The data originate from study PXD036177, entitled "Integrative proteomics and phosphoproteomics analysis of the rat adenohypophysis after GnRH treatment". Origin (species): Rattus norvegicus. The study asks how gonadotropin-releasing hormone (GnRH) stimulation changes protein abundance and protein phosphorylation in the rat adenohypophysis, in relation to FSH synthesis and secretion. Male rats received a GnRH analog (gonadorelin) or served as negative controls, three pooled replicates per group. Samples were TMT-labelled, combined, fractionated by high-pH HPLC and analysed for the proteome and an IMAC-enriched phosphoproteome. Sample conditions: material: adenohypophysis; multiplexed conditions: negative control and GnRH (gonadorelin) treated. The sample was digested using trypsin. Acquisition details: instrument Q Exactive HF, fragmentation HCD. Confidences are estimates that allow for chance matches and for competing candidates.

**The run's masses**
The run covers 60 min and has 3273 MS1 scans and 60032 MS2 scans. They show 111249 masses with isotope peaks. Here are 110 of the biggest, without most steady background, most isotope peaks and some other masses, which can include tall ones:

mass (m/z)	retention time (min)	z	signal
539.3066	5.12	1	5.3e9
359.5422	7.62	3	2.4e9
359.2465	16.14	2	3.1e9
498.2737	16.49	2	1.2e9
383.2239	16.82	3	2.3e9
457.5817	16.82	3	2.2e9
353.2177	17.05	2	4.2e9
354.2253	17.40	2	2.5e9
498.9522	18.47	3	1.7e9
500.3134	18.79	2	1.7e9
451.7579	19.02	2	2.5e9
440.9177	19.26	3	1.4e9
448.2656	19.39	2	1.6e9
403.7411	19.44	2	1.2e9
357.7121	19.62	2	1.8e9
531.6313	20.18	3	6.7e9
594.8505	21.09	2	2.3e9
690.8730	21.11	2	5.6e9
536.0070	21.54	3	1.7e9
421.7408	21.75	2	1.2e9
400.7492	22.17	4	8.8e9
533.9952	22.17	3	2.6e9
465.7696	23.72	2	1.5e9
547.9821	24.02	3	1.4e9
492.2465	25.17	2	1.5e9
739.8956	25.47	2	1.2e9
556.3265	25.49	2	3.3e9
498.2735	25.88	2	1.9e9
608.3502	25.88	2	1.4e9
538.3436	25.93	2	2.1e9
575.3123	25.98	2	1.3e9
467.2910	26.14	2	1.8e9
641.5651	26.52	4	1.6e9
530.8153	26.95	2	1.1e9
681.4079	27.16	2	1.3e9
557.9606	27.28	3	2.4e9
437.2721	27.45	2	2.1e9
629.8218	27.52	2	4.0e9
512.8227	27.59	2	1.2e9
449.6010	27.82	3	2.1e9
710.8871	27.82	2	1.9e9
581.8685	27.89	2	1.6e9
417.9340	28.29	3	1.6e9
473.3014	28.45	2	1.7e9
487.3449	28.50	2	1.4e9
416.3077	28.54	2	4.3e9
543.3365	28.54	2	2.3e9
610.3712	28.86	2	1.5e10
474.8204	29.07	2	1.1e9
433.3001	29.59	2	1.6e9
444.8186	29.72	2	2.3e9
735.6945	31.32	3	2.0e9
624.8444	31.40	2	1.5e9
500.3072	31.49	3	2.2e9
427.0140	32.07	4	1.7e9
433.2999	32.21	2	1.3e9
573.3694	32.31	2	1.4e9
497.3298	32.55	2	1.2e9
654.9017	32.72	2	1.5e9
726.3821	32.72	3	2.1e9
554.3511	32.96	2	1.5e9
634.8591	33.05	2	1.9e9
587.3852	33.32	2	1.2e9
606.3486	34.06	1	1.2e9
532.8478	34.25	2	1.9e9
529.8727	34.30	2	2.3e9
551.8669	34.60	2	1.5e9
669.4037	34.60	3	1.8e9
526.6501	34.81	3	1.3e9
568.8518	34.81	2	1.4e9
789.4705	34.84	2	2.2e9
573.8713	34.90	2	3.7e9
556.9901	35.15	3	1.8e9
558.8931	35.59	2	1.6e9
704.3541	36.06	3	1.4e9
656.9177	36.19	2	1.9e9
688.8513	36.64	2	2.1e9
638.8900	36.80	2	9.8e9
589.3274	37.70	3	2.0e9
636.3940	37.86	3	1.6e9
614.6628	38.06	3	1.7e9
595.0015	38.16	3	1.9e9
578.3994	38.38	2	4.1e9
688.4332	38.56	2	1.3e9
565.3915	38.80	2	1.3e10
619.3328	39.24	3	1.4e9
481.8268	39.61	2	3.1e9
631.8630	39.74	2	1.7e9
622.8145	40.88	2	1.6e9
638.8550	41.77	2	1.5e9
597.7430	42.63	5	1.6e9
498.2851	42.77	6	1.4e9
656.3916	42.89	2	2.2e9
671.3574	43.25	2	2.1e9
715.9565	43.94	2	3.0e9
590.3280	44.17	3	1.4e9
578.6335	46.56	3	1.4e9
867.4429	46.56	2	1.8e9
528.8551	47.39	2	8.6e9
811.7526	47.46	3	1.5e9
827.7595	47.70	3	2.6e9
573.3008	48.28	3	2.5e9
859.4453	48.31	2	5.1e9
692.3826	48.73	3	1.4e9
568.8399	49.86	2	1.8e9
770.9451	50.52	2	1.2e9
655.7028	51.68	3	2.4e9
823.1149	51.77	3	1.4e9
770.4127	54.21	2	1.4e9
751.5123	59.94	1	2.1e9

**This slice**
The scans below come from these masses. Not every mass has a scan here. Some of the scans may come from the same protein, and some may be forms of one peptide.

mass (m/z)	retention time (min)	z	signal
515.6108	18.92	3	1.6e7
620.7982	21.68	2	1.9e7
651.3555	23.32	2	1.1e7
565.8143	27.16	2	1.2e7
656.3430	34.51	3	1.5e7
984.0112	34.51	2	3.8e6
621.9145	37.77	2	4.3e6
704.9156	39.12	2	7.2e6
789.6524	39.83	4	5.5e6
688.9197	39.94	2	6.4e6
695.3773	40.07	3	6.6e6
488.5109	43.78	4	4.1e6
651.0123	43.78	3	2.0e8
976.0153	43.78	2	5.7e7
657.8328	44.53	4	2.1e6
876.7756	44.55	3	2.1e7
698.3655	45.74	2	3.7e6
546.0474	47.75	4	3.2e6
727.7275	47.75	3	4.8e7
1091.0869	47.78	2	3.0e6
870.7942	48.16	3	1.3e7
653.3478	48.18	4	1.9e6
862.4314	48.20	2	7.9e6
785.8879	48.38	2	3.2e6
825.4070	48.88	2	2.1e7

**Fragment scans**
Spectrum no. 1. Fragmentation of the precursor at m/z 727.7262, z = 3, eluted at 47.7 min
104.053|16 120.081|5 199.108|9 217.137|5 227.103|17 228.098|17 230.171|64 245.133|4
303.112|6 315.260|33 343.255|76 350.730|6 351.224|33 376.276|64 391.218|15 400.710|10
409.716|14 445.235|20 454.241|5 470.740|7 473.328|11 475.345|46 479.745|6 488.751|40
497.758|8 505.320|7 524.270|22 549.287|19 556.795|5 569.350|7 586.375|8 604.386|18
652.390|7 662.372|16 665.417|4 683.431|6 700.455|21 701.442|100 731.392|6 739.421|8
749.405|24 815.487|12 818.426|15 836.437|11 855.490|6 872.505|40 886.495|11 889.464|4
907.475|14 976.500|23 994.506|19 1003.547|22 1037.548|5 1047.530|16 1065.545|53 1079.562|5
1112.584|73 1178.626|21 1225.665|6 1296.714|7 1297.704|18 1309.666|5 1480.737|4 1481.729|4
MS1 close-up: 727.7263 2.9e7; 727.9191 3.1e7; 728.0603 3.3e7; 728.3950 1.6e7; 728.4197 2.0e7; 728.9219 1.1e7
Best candidate: [+229.1629]-FGDLSSASAIMGNPQ[+0.9840]VK[+229.1629] [firm]
Source protein: Hemoglobin subunit beta-2 (P11517) (or a close relative)
Fragment assignments: imm. M at 104.053; imm. F at 120.081; int(PQ[+0.9840]-CO) at 199.108; int(IM-CO) at 217.137; int(PQ[+0.9840]) at 227.103; tag ion at 230.171; int(IM) at 245.133; int(MGN) at 303.112; y(4) 2+ at 351.224; y(1) at 376.276; y(2) at 475.345; b(3) at 549.287; y(3)-H2O at 586.375; y(3) at 604.386; b(4) at 662.372; y(4)-H2O at 683.431; y(4) at 701.442; b(5)-H2O at 731.392; b(5) at 749.405; y(5) at 815.487; b(6)-H2O at 818.426; b(6) at 836.437; y(6) at 872.505; b(7)-H2O at 889.464; b(7) at 907.475; b(8)-H2O at 976.500; b(8) at 994.506; y(7) at 1003.547; a(9) at 1037.548; b(9)-H2O at 1047.530; b(9) at 1065.545; b(10) at 1178.626; b(11) at 1309.666; b(13) at 1480.737; b(13) isotope at 1481.729

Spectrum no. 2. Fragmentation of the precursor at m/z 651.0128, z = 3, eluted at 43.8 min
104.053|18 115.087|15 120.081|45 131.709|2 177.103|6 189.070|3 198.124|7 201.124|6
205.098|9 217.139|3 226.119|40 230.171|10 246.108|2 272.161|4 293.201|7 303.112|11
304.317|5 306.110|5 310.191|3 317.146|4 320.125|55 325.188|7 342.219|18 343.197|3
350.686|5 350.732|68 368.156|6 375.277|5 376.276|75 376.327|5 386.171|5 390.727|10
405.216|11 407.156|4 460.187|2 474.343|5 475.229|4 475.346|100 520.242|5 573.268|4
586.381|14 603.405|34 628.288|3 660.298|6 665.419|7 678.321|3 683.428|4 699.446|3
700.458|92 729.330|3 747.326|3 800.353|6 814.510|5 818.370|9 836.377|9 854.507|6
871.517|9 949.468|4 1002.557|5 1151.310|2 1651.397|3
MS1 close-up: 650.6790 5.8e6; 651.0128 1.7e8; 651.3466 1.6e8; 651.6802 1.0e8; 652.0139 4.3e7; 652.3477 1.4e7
Best candidate: FGDLSSASAIMGNPQVK[+229.1629] [firm]
Source protein: Hemoglobin subunit beta-2 (P11517) (or a close relative)
Fragment assignments: imm. M at 104.053; imm. F at 120.081; a(2) at 177.103; int(MG) at 189.070; int(PQ-CO) at 198.124; int(LS) at 201.124; b(2) at 205.098; int(PQ) at 226.119; tag ion at 230.171; int(SSA) at 246.108; int(SAI) at 272.161; int(MGN) at 303.112; int(SASA) at 317.146; b(3) at 320.125; int(PQV) at 325.188; y(4)-NH3 2+ at 342.219; int(ASAI) at 343.197; y(4) 2+ at 350.732; y(1) at 376.276; y(2) at 475.346; b(5) at 520.242; y(3)-NH3 at 586.381; y(3) at 603.405; b(7)-H2O at 660.298; y(4)-NH3 at 683.428; y(4) at 700.458; b(8)-H2O at 747.326; y(5) at 814.510; b(9)-H2O at 818.370; b(9) at 836.377; y(6) at 871.517; b(10) at 949.468; y(7) at 1002.557

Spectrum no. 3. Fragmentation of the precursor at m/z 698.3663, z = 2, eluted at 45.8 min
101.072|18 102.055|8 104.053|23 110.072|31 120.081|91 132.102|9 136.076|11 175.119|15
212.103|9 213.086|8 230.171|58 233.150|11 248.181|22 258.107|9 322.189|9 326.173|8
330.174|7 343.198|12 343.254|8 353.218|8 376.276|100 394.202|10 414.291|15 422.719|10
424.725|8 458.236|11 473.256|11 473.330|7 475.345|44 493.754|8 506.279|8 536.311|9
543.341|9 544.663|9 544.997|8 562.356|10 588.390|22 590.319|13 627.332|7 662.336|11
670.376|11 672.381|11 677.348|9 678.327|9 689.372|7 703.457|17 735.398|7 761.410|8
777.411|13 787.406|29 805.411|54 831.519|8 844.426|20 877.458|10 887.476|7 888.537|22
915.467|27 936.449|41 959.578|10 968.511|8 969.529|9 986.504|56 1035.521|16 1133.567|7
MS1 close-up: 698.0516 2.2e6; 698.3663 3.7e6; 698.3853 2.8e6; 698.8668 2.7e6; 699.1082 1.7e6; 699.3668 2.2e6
Best candidate: [+229.1629]-GMTASQMVQTL [firm]
Source protein: Serpin B6 (Serpinb6a, A0ABK0LM84)
Fragment assignments: imm. Q at 101.072; imm. M at 104.053; y(1) at 132.102; tag ion at 230.171; y(2) at 233.150; y(3)-H2O at 343.198; b(4) at 590.319; b(5) at 677.348; a(6) at 777.411; b(6)-H2O at 787.406; b(6) at 805.411; b(7) at 936.449; b(8) at 1035.521

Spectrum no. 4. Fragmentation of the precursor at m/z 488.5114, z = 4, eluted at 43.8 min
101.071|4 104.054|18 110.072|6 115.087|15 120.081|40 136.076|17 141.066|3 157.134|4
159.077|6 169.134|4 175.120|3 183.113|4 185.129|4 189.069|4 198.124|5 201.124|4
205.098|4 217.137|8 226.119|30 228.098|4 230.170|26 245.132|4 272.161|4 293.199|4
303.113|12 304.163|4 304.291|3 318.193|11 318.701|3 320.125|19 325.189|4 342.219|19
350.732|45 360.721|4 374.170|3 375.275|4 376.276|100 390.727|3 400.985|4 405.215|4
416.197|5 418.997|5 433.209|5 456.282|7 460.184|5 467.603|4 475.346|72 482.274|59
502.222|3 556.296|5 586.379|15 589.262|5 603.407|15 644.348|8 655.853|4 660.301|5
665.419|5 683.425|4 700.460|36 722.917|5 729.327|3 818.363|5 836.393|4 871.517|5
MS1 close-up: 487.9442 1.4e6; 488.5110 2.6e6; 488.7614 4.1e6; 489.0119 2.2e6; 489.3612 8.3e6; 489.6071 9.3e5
The same neutral mass as scan 2, in a different charge state and at about the same time. The peaks in common include scan 2's b(2), b(3), y(1), y(2), y(3), y(4), y(4) 2+ and y(6).
Best candidate: FGDLSSASAIMGNPQVK[+229.1629] [firm]
Source protein: Hemoglobin subunit beta-2 (P11517) (or a close relative)
Fragment assignments: imm. Q at 101.071; imm. M at 104.054; imm. F at 120.081; int(SA-H2O) at 141.066; int(AI-CO) at 157.134; int(SA) at 159.077; int(LS-H2O) at 183.113; int(AI) at 185.129; int(MG) at 189.069; int(PQ-CO) at 198.124; int(LS) at 201.124; b(2) at 205.098; int(IM-CO) at 217.137; int(PQ) at 226.119; tag ion at 230.170; int(IM) at 245.132; int(SAI) at 272.161; int(MGN) at 303.113; b(3) at 320.125; int(PQV) at 325.189; y(4)-NH3 2+ at 342.219; y(4) 2+ at 350.732; y(1) at 376.276; a(4) at 405.215; int(IMGN) at 416.197; b(4) at 433.209; y(2) at 475.346; y(3)-NH3 at 586.379; b(6)-H2O at 589.262; y(3) at 603.407; b(7)-H2O at 660.301; y(4)-NH3 at 683.425; y(4) at 700.460; b(9)-H2O at 818.363; y(6) at 871.517

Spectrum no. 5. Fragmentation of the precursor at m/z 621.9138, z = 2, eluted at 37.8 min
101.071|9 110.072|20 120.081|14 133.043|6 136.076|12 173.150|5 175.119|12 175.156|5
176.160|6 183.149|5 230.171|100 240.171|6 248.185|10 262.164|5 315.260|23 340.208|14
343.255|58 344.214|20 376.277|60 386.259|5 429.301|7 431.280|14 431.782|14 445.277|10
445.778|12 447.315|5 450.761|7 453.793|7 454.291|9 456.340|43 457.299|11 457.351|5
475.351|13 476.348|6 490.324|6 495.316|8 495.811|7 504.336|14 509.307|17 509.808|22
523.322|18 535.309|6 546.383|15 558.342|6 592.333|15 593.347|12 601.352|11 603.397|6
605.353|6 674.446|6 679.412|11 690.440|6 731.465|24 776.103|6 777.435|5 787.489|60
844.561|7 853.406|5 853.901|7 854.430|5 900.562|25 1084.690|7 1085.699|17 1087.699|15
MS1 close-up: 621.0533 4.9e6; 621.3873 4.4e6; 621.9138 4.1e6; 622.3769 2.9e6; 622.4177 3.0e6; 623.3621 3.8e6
Best candidate: [+229.1629]-ILPSVQK[+229.1629] [firm]
Source protein: Zinc finger protein 446 (Zfp446, A0A8I6G8G3)
Fragment assignments: imm. Q at 101.071; tag ion at 230.171; a(1) at 315.260; b(1) at 343.255; y(1) at 376.277; b(2) at 456.340; y(2) at 504.336; y(4) at 690.440; y(5) at 787.489

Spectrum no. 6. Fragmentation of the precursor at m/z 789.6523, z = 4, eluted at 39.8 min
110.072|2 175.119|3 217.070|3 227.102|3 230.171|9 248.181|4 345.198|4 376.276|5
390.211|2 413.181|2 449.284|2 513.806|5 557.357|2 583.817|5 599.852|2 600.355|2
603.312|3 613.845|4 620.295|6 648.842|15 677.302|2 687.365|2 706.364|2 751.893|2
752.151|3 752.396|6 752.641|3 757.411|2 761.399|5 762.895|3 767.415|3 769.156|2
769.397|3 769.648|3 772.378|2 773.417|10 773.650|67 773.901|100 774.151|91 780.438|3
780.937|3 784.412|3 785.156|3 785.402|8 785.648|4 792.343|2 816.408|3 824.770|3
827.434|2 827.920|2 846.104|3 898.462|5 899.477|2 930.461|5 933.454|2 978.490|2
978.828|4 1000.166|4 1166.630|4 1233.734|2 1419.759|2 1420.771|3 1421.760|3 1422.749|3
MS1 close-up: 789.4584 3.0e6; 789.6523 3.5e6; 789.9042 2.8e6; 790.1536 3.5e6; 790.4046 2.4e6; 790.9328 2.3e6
Best candidate: [+229.1629]-K[+229.1629]FYEAEM[+15.9949]EELDFK[+229.1629]GDTEQSR [firm]
Source protein: Serpin B6 (Serpinb6a, A0ABK0LM84)
Fragment assignments: y(1) at 175.119; tag ion at 230.171; y(3) at 390.211; b(3) 2+ at 449.284; b(4) 2+ at 513.806; b(6) 2+ at 613.845; y(5) at 620.295; y(9) 2+ at 648.842; b(7) 2+ at 687.365; b(8) 2+ at 751.893; y(11) 2+ at 762.895; parent-CH4SO 4+ at 773.650; parent-CH4SO 4+ isotope at 773.901; parent-CH4SO 4+ 2nd isotope at 774.151; parent-H2O 4+ at 785.156; parent-NH3 4+ at 785.402; parent-NH3 4+ isotope at 785.648; y(7) at 792.343; b(9) 2+ at 816.408; b(15) 3+ at 846.104; b(11) 2+ at 930.461

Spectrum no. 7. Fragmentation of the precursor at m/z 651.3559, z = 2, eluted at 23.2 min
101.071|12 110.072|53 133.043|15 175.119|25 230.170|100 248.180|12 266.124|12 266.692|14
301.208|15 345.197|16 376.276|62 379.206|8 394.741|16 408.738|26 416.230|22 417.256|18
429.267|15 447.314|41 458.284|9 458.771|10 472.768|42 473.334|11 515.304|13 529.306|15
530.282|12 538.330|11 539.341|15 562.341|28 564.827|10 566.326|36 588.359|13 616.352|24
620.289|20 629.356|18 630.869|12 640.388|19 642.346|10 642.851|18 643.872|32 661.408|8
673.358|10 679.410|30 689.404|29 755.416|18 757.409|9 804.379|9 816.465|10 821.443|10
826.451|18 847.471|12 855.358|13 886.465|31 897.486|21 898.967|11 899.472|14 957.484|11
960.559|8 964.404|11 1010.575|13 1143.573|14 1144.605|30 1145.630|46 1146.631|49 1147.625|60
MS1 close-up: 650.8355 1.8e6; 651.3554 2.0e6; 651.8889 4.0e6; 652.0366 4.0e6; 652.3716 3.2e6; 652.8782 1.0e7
Best candidate: [+229.1629]-ADNVGAEALGR [firm]
Source protein: Hemoglobin subunit beta-2 (P11517) (or a close relative)
Fragment assignments: y(1) at 175.119; tag ion at 230.170; b(1) at 301.208; b(2) at 416.230; b(3) at 530.282; y(6) at 616.352; b(4) at 629.356; parent-H2O 2+ at 642.346; parent-NH3 2+ at 642.851; y(7) at 673.358; y(8)-NH3 at 755.416; b(6) at 757.409; y(9) at 886.465; b(8) at 957.484

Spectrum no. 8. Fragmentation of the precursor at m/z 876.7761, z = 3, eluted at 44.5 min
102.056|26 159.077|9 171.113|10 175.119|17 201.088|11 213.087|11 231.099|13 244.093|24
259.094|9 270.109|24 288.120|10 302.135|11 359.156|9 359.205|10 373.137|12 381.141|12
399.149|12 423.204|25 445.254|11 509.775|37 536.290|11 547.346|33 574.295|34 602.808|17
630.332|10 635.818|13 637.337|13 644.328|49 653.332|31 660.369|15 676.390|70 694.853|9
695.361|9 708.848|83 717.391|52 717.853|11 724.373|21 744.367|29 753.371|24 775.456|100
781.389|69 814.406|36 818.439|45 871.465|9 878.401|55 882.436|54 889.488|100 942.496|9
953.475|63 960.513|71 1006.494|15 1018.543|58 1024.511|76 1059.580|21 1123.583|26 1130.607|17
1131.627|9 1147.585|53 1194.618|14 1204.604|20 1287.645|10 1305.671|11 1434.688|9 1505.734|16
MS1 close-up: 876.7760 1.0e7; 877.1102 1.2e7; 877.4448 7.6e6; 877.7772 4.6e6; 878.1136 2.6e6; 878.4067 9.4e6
Best candidate: [+229.1629]-AFVEVNEEGTEAVAATGSTITM[+15.9949]R [firm]
Source protein: Serpin B6 (Serpinb6a, A0ABK0LM84)
Fragment assignments: imm. E at 102.056; int(GT) at 159.077; int(AV) at 171.113; y(1) at 175.119; int(EA) at 201.088; int(TE-H2O) at 213.087; int(TE) at 231.099; int(NE) at 244.093; int(EE) at 259.094; int(EGT-H2O) at 270.109; int(EGT) at 288.120; int(TEA) at 302.135; int(GTEA) at 359.156; y(3)-CH4SO at 359.205; int(NEE) at 373.137; y(3) at 423.204; y(4) at 536.290; b(3) at 547.346; y(5) at 637.337; y(13)-H2O 2+ at 653.332; y(6)-CH4SO at 660.369; b(4) at 676.390; y(7)-CH4SO at 717.391; y(6) at 724.373; b(5) at 775.456; y(7) at 781.389; y(8)-CH4SO at 818.439; y(8) at 882.436; y(9) at 953.475; y(10)-CH4SO at 960.513; y(10)-H2O at 1006.494; b(7) at 1018.543; y(10) at 1024.511; y(11)-CH4SO at 1059.580; y(11) at 1123.583; b(8) at 1147.585; y(12) at 1194.618; b(9) at 1204.604; b(10)-H2O at 1287.645; b(11) at 1434.688; b(12) at 1505.734

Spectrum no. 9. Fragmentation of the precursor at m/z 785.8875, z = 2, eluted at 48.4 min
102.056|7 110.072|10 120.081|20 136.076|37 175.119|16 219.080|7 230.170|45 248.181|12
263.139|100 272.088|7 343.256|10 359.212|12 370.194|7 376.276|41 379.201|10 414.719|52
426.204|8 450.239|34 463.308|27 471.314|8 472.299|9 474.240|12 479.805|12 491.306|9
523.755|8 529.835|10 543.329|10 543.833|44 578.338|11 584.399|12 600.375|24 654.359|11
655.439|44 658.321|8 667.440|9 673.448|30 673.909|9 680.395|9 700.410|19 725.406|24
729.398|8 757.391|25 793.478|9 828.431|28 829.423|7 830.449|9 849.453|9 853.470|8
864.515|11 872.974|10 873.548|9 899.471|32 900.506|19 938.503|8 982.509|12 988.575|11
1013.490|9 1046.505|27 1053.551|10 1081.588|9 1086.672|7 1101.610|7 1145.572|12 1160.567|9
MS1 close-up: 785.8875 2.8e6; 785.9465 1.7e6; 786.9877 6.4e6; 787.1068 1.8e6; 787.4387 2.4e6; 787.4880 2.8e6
Best candidate: [+229.1629]-DEPSVAAM[+15.9949]VYPF [firm]
Source protein: ATP-citrate synthase (Acly, P16638)
Fragment assignments: imm. E at 102.056; imm. F at 120.081; imm. Y at 136.076; tag ion at 230.170; y(2) at 263.139; y(3) at 426.204; b(2) at 474.240; b(4) at 658.321; a(5) at 729.398; b(5) at 757.391; b(6) at 828.431; y(8)-CH4SO at 849.453; b(7) at 899.471; b(8)-CH4SO at 982.509; b(8) at 1046.505; b(9) at 1145.572

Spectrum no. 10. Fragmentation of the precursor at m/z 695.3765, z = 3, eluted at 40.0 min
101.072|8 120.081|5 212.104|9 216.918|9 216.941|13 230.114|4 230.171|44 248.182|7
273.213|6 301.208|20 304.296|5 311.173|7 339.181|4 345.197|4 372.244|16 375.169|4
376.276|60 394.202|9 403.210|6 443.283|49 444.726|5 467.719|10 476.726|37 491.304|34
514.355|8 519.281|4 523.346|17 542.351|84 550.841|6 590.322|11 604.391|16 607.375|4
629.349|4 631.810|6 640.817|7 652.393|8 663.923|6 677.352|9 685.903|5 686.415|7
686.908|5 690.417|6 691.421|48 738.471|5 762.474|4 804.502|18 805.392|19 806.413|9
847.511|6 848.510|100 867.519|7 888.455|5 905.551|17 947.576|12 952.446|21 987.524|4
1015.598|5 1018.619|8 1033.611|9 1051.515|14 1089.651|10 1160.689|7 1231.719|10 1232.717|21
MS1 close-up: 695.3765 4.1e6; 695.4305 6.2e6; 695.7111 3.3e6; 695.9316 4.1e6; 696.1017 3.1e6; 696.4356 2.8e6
Best candidate: [+229.1629]-GMTASQM[+15.9949]VQTLSLDK[+229.1629] [firm]
Source protein: Serpin B6 (Serpinb6a, A0ABK0LM84)
Fragment assignments: imm. Q at 101.072; tag ion at 230.171; int(QM[+15.9949]V) at 375.169; y(1) at 376.276; y(2) at 491.304; b(3) at 519.281; b(4) at 590.322; y(3) at 604.391; b(5) at 677.352; y(4) at 691.421; y(5) at 804.502; y(6) at 905.551; b(7) at 952.446; y(7)-H2O at 1015.598; y(7) at 1033.611; b(8) at 1051.515
Another precursor seems to contribute: [+229.1629]-AAAVPVEFK[+229.1629], 2+, precursor 695.43. Ions: b(2) at 372.244; b(3) at 443.283; y(2) at 523.346; b(4) at 542.351; y(3) at 652.393; b(6) at 738.471; y(5) at 848.510; b(7) at 867.519; y(6) at 947.576; y(7) at 1018.619; y(8) at 1089.651

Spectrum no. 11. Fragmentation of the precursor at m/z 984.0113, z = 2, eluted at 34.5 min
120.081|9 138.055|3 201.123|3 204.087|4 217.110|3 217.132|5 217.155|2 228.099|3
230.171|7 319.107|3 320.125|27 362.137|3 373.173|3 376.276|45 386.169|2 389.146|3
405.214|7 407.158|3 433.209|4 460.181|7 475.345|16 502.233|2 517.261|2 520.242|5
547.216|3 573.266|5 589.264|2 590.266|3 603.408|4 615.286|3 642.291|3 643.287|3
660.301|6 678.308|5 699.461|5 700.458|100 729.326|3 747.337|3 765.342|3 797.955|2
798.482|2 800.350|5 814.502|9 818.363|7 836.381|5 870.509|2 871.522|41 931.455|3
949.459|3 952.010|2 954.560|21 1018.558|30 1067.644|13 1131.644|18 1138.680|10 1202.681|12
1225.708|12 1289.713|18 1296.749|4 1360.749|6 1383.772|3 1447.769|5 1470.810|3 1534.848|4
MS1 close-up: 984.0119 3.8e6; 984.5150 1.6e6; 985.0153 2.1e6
Relative to scan 2, this peptide measures about 15.99 Da heavier. Recurring here: that scan's b(9), b(10), y(1), y(2), y(3), y(4), y(5) and y(6). Shifted by that mass: that scan's y(7) to 1018.558.
Best candidate: FGDLSSASAIM[+15.9949]GNPQVK[+229.1629] [firm]
Source protein: Hemoglobin subunit beta-2 (P11517) (or a close relative)
Fragment assignments: imm. F at 120.081; int(LS) at 201.123; tag ion at 230.171; int(M[+15.9949]GN) at 319.107; b(3) at 320.125; int(GDLS) at 373.173; y(1) at 376.276; a(4) at 405.214; b(4) at 433.209; y(2) at 475.345; b(5)-H2O at 502.233; b(5) at 520.242; b(6)-H2O at 589.264; y(3) at 603.408; b(7)-H2O at 660.301; b(7) at 678.308; y(4) at 700.458; b(8)-H2O at 747.337; b(8) at 765.342; y(5) at 814.502; b(9)-H2O at 818.363; b(9) at 836.381; y(6) at 871.522; b(10)-H2O at 931.455; b(10) at 949.459; parent-CH4SO 2+ at 952.010; y(7)-CH4SO at 954.560; y(7) at 1018.558; y(8)-CH4SO at 1067.644; y(8) at 1131.644; y(9)-CH4SO at 1138.680; y(9) at 1202.681; y(10)-CH4SO at 1225.708; y(10) at 1289.713; y(11)-CH4SO at 1296.749; y(11) at 1360.749; y(12) at 1447.769; y(13)-CH4SO at 1470.810

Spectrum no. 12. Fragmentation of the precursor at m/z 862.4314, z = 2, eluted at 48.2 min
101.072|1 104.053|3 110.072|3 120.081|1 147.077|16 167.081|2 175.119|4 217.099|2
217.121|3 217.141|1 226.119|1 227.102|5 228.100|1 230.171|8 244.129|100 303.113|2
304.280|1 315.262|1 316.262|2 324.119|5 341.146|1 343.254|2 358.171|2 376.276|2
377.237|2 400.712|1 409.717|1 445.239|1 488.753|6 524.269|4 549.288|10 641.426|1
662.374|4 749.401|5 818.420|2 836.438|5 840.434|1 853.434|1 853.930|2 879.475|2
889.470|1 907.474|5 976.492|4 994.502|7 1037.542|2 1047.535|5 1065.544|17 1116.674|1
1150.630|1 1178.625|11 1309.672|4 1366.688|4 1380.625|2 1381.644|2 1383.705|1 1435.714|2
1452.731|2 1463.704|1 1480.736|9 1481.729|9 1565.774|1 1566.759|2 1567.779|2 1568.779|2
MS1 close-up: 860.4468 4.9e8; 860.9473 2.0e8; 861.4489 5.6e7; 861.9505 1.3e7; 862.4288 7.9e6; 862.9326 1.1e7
Against scan 1, the neutral mass is about 457.31 Da lighter. Recurring here: that scan's b(5), b(6), b(7), b(8), b(9), b(10), b(11) and b(13). Shifted by that mass: that scan's y(3) to 147.077 (y(1) here), y(4) to 244.129 (y(2) here), y(5) to 358.171 (y(3) here).
Best candidate: [+229.1629]-FGDLSSASAIMGNPQ [firm]
Source protein: Hemoglobin subunit beta-2 (P11517) (or a close relative)
Fragment assignments: imm. Q at 101.072; imm. M at 104.053; imm. F at 120.081; y(1) at 147.077; y(2)-H2O at 226.119; y(2)-NH3 at 227.102; tag ion at 230.171; y(2) at 244.129; int(MGN) at 303.113; y(3)-NH3 at 341.146; y(3) at 358.171; b(1) at 377.237; b(3) at 549.288; b(4) at 662.374; b(5) at 749.401; b(6)-H2O at 818.420; b(6) at 836.438; parent-H2O 2+ at 853.434; parent-H2O 2+ isotope at 853.930; a(7) at 879.475; b(7)-H2O at 889.470; b(7) at 907.474; b(8)-H2O at 976.492; b(8) at 994.502; a(9) at 1037.542; b(9)-H2O at 1047.535; b(9) at 1065.544; a(10) at 1150.630; b(10) at 1178.625; b(11) at 1309.672; b(12) at 1366.688; a(13) at 1452.731; b(13)-NH3 at 1463.704; b(13) at 1480.736; b(13) isotope at 1481.729

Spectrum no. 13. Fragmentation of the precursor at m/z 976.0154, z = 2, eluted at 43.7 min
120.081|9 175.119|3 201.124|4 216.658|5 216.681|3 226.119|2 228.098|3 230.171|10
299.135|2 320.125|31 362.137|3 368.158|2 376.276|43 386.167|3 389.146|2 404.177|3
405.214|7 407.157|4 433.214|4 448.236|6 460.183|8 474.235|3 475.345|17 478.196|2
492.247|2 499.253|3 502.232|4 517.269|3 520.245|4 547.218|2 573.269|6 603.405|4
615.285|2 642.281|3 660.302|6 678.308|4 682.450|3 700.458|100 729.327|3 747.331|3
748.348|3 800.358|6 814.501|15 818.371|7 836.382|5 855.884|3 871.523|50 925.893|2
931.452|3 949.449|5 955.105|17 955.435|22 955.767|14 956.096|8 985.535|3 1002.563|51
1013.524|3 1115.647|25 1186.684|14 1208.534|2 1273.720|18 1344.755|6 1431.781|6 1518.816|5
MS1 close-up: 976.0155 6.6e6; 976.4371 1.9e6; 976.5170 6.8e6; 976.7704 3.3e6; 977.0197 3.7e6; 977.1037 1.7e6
The same neutral mass as scan 4, at another charge and at about the same time. The peaks in common include scan 4's b(3), b(4), y(1), y(2), y(3), y(4) and y(6).
Best candidate: FGDLSSASAIMGNPQVK[+229.1629] [firm]
Source protein: Hemoglobin subunit beta-2 (P11517) (or a close relative)
Fragment assignments: imm. F at 120.081; int(LS) at 201.124; int(PQ) at 226.119; tag ion at 230.171; b(3) at 320.125; y(1) at 376.276; a(4) at 405.214; b(4) at 433.214; y(2) at 475.345; a(5) at 492.247; b(5)-H2O at 502.232; b(5) at 520.245; y(3) at 603.405; b(7)-H2O at 660.302; b(7) at 678.308; y(4)-H2O at 682.450; y(4) at 700.458; b(8)-H2O at 747.331; y(5) at 814.501; b(9)-H2O at 818.371; b(9) at 836.382; y(6) at 871.523; b(10)-H2O at 931.452; y(7)-NH3 at 985.535; y(7) at 1002.563; y(8) at 1115.647; y(9) at 1186.684; y(10) at 1273.720; y(11) at 1344.755; y(12) at 1431.781; y(13) at 1518.816

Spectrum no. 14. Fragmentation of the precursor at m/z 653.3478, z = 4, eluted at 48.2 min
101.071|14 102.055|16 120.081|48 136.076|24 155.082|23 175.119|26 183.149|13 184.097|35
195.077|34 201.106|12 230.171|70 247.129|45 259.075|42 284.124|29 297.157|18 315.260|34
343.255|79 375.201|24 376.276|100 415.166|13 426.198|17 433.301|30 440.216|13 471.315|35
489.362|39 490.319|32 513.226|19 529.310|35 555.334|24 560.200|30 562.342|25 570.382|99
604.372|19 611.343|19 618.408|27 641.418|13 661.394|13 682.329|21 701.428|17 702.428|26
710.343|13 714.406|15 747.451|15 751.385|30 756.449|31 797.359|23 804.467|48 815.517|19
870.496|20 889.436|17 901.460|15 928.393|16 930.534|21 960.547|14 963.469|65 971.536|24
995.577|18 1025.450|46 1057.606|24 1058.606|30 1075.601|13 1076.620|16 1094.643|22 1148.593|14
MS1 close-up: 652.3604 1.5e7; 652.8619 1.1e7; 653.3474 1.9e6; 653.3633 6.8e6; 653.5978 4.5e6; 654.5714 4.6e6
Best candidate: [+229.1629]-GAIVPAQEVPPPTVPMDYSWAR [good]
Source protein: ATP-citrate synthase (Acly, P16638)
Fragment assignments: imm. Q at 101.071; imm. E at 102.055; imm. Y at 136.076; y(1) at 175.119; tag ion at 230.171; int(PAQ) at 297.157; int(PAQE) at 426.198; b(3) at 471.315; y(8) 2+ at 513.226; b(4) at 570.382; y(5) at 682.329; y(12) 2+ at 710.343; y(6) at 797.359; y(7) at 928.393; y(17)-H2O 2+ at 963.469; b(8) at 995.577; y(8) at 1025.450; b(9)-H2O at 1076.620; b(9) at 1094.643

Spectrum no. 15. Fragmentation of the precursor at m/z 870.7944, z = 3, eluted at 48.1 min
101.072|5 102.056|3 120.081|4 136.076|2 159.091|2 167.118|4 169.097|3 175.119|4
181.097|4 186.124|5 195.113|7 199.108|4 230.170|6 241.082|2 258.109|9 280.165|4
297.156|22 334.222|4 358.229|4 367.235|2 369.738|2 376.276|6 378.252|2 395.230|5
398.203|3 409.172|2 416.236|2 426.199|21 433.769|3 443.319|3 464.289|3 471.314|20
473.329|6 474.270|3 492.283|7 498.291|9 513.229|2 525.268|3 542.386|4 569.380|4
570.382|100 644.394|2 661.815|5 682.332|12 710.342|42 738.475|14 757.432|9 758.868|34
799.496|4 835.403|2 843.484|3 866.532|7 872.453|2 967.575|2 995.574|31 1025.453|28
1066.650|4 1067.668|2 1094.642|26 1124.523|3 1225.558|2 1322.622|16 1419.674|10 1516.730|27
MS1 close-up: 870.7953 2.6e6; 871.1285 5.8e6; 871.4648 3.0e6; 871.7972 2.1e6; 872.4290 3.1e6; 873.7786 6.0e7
The same neutral mass as scan 14, at another charge and at about the same time. Recurring here: that scan's b(4), b(8), b(9), y(1), y(5), y(8), y(8) 2+ and y(12) 2+.
Best candidate: [+229.1629]-GAIVPAQEVPPPTVPMDYSWAR [firm]
Source protein: ATP-citrate synthase (Acly, P16638)
Fragment assignments: imm. Q at 101.072; imm. E at 102.056; imm. Y at 136.076; imm. W at 159.091; int(PP-CO) at 167.118; int(PA) at 169.097; y(1) at 175.119; int(PT-H2O) at 181.097; int(PP) at 195.113; int(PT) at 199.108; tag ion at 230.170; int(QE) at 258.109; int(PAQ) at 297.156; b(2) at 358.229; int(PPTV) at 395.230; int(PAQE) at 426.199; a(3) at 443.319; b(3) at 471.314; int(PPPTV) at 492.283; y(8) 2+ at 513.229; int(PAQEV) at 525.268; a(4) at 542.386; b(4) at 570.382; y(11) 2+ at 661.815; y(5) at 682.332; y(12) 2+ at 710.342; b(6) at 738.475; y(13) 2+ at 758.868; b(7) at 866.532; a(8) at 967.575; b(8) at 995.574; y(8) at 1025.453; a(9) at 1066.650; b(9) at 1094.642; y(9) at 1124.523; y(10) at 1225.558; y(11) at 1322.622; y(12) at 1419.674; y(13) at 1516.730

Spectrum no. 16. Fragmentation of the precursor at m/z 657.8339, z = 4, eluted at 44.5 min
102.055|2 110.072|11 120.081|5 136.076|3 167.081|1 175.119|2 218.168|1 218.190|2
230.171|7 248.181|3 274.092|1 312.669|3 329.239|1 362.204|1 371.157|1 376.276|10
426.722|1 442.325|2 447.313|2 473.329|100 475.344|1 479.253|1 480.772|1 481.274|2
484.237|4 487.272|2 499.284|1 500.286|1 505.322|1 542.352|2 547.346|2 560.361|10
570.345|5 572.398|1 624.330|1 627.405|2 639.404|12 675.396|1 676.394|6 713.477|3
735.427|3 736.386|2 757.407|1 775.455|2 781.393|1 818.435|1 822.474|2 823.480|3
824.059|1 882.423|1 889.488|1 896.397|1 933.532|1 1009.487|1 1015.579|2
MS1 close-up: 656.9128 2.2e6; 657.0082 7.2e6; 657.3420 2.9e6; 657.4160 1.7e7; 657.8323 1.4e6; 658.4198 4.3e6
Same neutral mass as scan 8, at another charge and at about the same time. The peaks in common include that scan's b(3), b(4), b(5), y(1), y(7) and y(8).
Best candidate: [+229.1629]-AFVEVNEEGTEAVAATGSTITM[+15.9949]R [good]
Source protein: Serpin B6 (Serpinb6a, A0ABK0LM84)
Fragment assignments: imm. E at 102.055; imm. F at 120.081; y(1) at 175.119; tag ion at 230.171; b(3) at 547.346; b(4) at 676.394; b(5) at 775.455; y(7) at 781.393; y(8)-CH4SO at 818.435; y(8) at 882.423; b(6) at 889.488

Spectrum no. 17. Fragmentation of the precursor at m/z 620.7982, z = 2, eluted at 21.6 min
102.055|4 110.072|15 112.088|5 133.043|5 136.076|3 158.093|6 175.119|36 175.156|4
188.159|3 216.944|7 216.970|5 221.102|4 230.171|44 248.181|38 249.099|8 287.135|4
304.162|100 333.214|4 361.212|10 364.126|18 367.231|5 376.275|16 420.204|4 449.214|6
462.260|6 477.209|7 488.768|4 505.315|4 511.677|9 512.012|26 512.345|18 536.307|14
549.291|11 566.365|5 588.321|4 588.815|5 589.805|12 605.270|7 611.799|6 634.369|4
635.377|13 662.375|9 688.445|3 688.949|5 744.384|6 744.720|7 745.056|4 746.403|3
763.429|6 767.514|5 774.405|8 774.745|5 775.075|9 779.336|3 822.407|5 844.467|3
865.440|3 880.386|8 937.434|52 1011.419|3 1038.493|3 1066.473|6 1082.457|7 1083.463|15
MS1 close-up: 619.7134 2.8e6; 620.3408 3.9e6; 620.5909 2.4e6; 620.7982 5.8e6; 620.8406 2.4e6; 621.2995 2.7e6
Best candidate: [+229.1629]-MTSIC[+57.0215]DER [firm]
Source protein: ATP-citrate synthase (Acly, P16638)
Fragment assignments: imm. E at 102.055; imm. R-NH3 at 112.088; imm. C(cam) at 133.043; y(1)-NH3 at 158.093; y(1) at 175.119; tag ion at 230.171; y(2)-NH3 at 287.135; y(2) at 304.162; a(1) at 333.214; b(1) at 361.212; b(2) at 462.260; b(3) at 549.291; parent-H2O 2+ at 611.799; b(4) at 662.375; y(6) at 779.336; b(5) at 822.407; y(7) at 880.386; b(6) at 937.434; b(7) at 1066.473

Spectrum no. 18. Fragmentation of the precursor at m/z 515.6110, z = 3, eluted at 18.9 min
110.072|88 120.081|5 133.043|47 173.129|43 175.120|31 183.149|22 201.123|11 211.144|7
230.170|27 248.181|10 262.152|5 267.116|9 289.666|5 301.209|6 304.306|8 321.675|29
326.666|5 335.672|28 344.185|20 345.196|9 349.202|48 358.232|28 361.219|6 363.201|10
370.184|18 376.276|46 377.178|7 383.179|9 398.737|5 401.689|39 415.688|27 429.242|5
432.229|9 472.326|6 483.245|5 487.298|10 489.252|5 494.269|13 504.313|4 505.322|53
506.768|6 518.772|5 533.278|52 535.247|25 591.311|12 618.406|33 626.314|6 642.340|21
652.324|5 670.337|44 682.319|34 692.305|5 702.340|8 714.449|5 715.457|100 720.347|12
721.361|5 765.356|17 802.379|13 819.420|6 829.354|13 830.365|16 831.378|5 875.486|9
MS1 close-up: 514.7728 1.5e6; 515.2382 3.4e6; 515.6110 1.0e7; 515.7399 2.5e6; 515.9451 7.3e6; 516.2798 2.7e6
Best candidate: [+229.1629]-DSTHC[+57.0215]PLEK[+229.1629] [firm]
Source protein: Vacuolar protein sorting-associated protein 41 homolog (Vps41, A0A8I5ZWM9)
Fragment assignments: imm. H at 110.072; imm. C(cam) at 133.043; int(PL-CO) at 183.149; int(PL) at 211.144; tag ion at 230.170; b(4)-H2O 2+ at 326.666; b(4) 2+ at 335.672; b(1) at 345.196; y(4) 2+ at 358.232; y(1) at 376.276; b(5) 2+ at 415.688; y(5)-H2O 2+ at 429.242; b(2) at 432.229; y(2) at 505.322; b(3) at 533.278; y(3) at 618.406; a(4) at 642.340; b(4)-H2O at 652.324; b(4) at 670.337; y(4) at 715.457; b(5) at 830.365; y(5) at 875.486

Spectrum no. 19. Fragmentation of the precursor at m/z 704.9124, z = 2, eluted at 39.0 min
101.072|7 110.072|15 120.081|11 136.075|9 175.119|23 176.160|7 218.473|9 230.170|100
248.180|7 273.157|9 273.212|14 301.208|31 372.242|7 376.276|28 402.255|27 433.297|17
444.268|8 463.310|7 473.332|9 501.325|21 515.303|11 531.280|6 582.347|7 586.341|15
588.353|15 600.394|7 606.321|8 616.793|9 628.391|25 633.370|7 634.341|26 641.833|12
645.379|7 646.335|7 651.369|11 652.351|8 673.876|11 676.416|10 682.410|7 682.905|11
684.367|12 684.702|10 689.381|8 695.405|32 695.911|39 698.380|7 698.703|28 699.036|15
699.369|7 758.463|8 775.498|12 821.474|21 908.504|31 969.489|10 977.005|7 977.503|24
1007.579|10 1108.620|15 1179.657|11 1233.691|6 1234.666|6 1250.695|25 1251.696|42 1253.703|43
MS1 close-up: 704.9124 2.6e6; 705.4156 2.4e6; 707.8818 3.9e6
Best candidate: [+229.1629]-ATVSGLW[+31.9898]GK[+229.1629] [good]
Source protein: Hemoglobin subunit beta-2 (P11517) (or a close relative)
Fragment assignments: tag ion at 230.170; a(1) at 273.212; b(1) at 301.208; y(1) at 376.276; b(2) at 402.255; y(2) at 433.297; a(3) at 473.332; b(3) at 501.325; b(4) at 588.353; y(3)-NH3 at 634.341; b(5) at 645.379; y(3) at 651.369; parent-H2O 2+ at 695.911; b(6) at 758.463; y(5) at 821.474; y(6) at 908.504; y(7) at 1007.579; y(8) at 1108.620

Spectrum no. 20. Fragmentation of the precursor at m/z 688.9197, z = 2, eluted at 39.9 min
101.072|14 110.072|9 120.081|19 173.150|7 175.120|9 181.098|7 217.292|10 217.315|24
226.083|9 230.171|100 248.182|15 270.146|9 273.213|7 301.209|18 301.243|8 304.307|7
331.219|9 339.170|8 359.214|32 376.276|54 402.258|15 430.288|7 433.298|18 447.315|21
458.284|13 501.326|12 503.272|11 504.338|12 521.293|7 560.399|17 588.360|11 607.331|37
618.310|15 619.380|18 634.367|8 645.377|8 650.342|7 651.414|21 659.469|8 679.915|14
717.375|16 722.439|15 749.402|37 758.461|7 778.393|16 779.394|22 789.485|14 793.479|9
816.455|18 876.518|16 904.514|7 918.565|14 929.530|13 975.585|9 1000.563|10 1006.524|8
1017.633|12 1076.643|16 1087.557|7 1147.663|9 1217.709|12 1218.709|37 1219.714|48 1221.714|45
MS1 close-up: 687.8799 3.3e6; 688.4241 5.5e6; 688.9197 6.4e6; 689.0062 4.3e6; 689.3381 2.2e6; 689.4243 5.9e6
Compared with scan 19, the neutral mass is about 31.99 Da lighter. Recurring here: that scan's b(1), b(2), b(3), b(4), b(5), b(6), y(1) and y(2). Shifted by that mass: scan 19's y(3) to 619.380, y(5) to 789.485, y(6) to 876.518, y(7) to 975.585, y(8) to 1076.643.
Best candidate: [+229.1629]-ATVSGLWGK[+229.1629] [firm]
Source protein: Hemoglobin subunit beta-2 (P11517) (or a close relative)
Fragment assignments: tag ion at 230.171; a(1) at 273.213; b(1) at 301.209; y(1) at 376.276; b(2) at 402.258; y(2) at 433.298; b(3) at 501.326; b(4) at 588.360; y(3) at 619.380; b(5) at 645.377; parent-H2O 2+ at 679.915; b(6) at 758.461; y(5) at 789.485; y(6) at 876.518; y(7) at 975.585; y(8) at 1076.643
Another precursor seems to contribute: [+229.1629]-EVC[+57.0215]VVLAK[+229.1629], 2+, precursor 688.42. Ions: y(2) at 447.315; b(2) at 458.284; y(3) at 560.399; y(4) at 659.469; b(5) at 816.455; y(6) at 918.565; y(7) at 1017.633

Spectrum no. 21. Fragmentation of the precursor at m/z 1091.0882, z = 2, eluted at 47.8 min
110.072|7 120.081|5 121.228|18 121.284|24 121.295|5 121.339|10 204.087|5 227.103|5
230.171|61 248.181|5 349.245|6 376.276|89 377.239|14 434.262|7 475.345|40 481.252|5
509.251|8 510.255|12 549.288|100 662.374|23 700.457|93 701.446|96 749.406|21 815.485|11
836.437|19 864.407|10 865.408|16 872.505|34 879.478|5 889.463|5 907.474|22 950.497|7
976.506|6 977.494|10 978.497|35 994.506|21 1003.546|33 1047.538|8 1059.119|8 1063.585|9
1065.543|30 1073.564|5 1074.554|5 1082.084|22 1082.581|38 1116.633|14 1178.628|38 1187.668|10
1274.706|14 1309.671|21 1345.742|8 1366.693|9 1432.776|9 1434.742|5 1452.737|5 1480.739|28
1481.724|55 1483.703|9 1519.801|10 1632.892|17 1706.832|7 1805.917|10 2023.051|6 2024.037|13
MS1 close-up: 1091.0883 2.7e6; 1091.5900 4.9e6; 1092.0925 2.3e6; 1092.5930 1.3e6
The same neutral mass as scan 1, at another charge and at about the same time. A modification may sit on another residue here, which would move the fragments between the two sites. The peaks in common include scan 1's b(9), b(10), b(11), y(1), y(2), y(5), y(6) and y(7).
Best candidate: [+229.1629]-FGDLSSASAIMGN[+0.9840]PQVK[+229.1629] [fair]; else [+229.1629]-FGDLSSASAIMGNPQ[+0.9840]VK[+229.1629] [speculative]
The fragments leave the site open.
Source protein: Hemoglobin subunit beta-2 (P11517) (or a close relative)
Fragment assignments under the best match: imm. F at 120.081; tag ion at 230.171; a(1) at 349.245; y(1) at 376.276; b(1) at 377.239; b(2) at 434.262; y(2) at 475.345; b(3) at 549.288; b(4) at 662.374; y(4) at 700.457; b(5) at 749.406; y(5) at 815.485; b(6) at 836.437; y(6) at 872.505; a(7) at 879.478; b(7)-H2O at 889.463; b(7) at 907.474; b(8) at 994.506; y(7) at 1003.546; b(9)-H2O at 1047.538; b(9) at 1065.543; parent-H2O 2+ at 1082.084; parent-NH3 2+ at 1082.581; y(8) at 1116.633; b(10) at 1178.628; y(9) at 1187.668; y(10) at 1274.706; b(11) at 1309.671; y(11) at 1345.742; b(12) at 1366.693; y(12) at 1432.776; b(13) at 1481.724; y(13) at 1519.801; y(14) at 1632.892; b(15) at 1706.832

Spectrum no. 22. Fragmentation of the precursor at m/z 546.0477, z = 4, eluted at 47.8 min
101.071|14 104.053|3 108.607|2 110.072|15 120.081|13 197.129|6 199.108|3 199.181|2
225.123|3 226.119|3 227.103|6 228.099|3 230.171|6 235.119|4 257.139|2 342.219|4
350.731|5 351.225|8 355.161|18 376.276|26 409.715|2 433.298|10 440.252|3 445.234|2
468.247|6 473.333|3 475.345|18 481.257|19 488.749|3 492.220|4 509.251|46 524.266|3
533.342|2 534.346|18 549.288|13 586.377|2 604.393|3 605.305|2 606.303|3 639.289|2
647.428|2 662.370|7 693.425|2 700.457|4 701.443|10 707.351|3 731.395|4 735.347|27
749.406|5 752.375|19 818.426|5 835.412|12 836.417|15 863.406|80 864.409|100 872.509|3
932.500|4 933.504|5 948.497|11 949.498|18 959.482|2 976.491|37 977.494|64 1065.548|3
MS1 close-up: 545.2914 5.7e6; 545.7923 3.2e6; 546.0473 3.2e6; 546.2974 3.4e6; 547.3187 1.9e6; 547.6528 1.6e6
Same neutral mass as scan 1, at another charge and at about the same time. The peaks in common include scan 1's b(5), b(9), y(1), y(2), y(3), y(4), y(4) 2+ and y(6).
Best candidate: [+229.1629]-FGDLSSASAIMGNPQ[+0.9840]VK[+229.1629] [fair]; else [+229.1629]-FGDLSSASAIMGN[+0.9840]PQVK[+229.1629] [speculative]
The fragments leave the site open.
Source protein: Hemoglobin subunit beta-2 (P11517) (or a close relative)
Fragment assignments under the best match: imm. M at 104.053; imm. F at 120.081; tag ion at 230.171; y(4) 2+ at 351.225; y(1) at 376.276; y(2) at 475.345; b(3) at 549.288; y(3)-H2O at 586.377; y(3) at 604.393; b(4) at 662.370; y(4) at 701.443; b(5)-H2O at 731.395; b(5) at 749.406; b(6)-H2O at 818.426; y(6) at 872.509; b(8)-H2O at 976.491; b(9) at 1065.548

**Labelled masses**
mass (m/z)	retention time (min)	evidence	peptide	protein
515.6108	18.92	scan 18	[+229.1629]-DSTHC[+57.0215]PLEK[+229.1629]	Vps41
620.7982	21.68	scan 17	[+229.1629]-MTSIC[+57.0215]DER	Acly
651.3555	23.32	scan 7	[+229.1629]-ADNVGAEALGR	Hemoglobin subunit beta-2 (P11517) (or a close relative)
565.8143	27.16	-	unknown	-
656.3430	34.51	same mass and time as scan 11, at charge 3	FGDLSSASAIM[+15.9949]GNPQVK[+229.1629]	Hemoglobin subunit beta-2 (P11517) (or a close relative)
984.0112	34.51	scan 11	FGDLSSASAIM[+15.9949]GNPQVK[+229.1629]	Hemoglobin subunit beta-2 (P11517) (or a close relative)
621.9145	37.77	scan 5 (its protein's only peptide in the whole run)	[+229.1629]-ILPSVQK[+229.1629]	Zfp446 (rests on one peptide)
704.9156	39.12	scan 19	[+229.1629]-ATVSGLW[+31.9898]GK[+229.1629]	Hemoglobin subunit beta-2 (P11517) (or a close relative)
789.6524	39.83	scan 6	[+229.1629]-K[+229.1629]FYEAEM[+15.9949]EELDFK[+229.1629]GDTEQSR	Serpinb6a
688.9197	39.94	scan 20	[+229.1629]-ATVSGLWGK[+229.1629]	Hemoglobin subunit beta-2 (P11517) (or a close relative)
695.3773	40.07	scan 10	[+229.1629]-GMTASQM[+15.9949]VQTLSLDK[+229.1629]	Serpinb6a
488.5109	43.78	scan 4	FGDLSSASAIMGNPQVK[+229.1629]	Hemoglobin subunit beta-2 (P11517) (or a close relative)
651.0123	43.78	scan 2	FGDLSSASAIMGNPQVK[+229.1629]	Hemoglobin subunit beta-2 (P11517) (or a close relative)
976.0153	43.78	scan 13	FGDLSSASAIMGNPQVK[+229.1629]	Hemoglobin subunit beta-2 (P11517) (or a close relative)
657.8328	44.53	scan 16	[+229.1629]-AFVEVNEEGTEAVAATGSTITM[+15.9949]R	Serpinb6a
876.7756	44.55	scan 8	[+229.1629]-AFVEVNEEGTEAVAATGSTITM[+15.9949]R	Serpinb6a
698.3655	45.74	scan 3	[+229.1629]-GMTASQMVQTL	Serpinb6a
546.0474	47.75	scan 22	[+229.1629]-FGDLSSASAIMGNPQ[+0.9840]VK[+229.1629] (site uncertain)	Hemoglobin subunit beta-2 (P11517) (or a close relative)
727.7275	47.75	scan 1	[+229.1629]-FGDLSSASAIMGNPQ[+0.9840]VK[+229.1629]	Hemoglobin subunit beta-2 (P11517) (or a close relative)
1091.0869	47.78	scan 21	[+229.1629]-FGDLSSASAIMGN[+0.9840]PQVK[+229.1629] (site uncertain)	Hemoglobin subunit beta-2 (P11517) (or a close relative)
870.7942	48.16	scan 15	[+229.1629]-GAIVPAQEVPPPTVPMDYSWAR	Acly
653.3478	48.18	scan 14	[+229.1629]-GAIVPAQEVPPPTVPMDYSWAR	Acly
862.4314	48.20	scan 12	[+229.1629]-FGDLSSASAIMGNPQ	Hemoglobin subunit beta-2 (P11517) (or a close relative)
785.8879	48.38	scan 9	[+229.1629]-DEPSVAAM[+15.9949]VYPF	Acly
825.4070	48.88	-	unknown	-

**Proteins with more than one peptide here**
- Scans 1, 2, 4, 7, 11, 12, 13, 19, 20, 21 and 22: 4 peptides of Hemoglobin subunit beta-2 (P11517). These scans cover residues 10-18, 21-31 and 46-62 of its 147 residues.
- Scans 3, 6, 8, 10 and 16: 4 peptides of Serpin B6 (Serpinb6a, A0ABK0LM84). These scans cover residues 111-125, 178-197 and 386-408 of its 443 residues.
- Scans 9, 14, 15 and 17: 3 peptides of ATP-citrate synthase (Acly, P16638). These scans cover residues 521-532, 807-828 and 840-847 of its 1100 residues.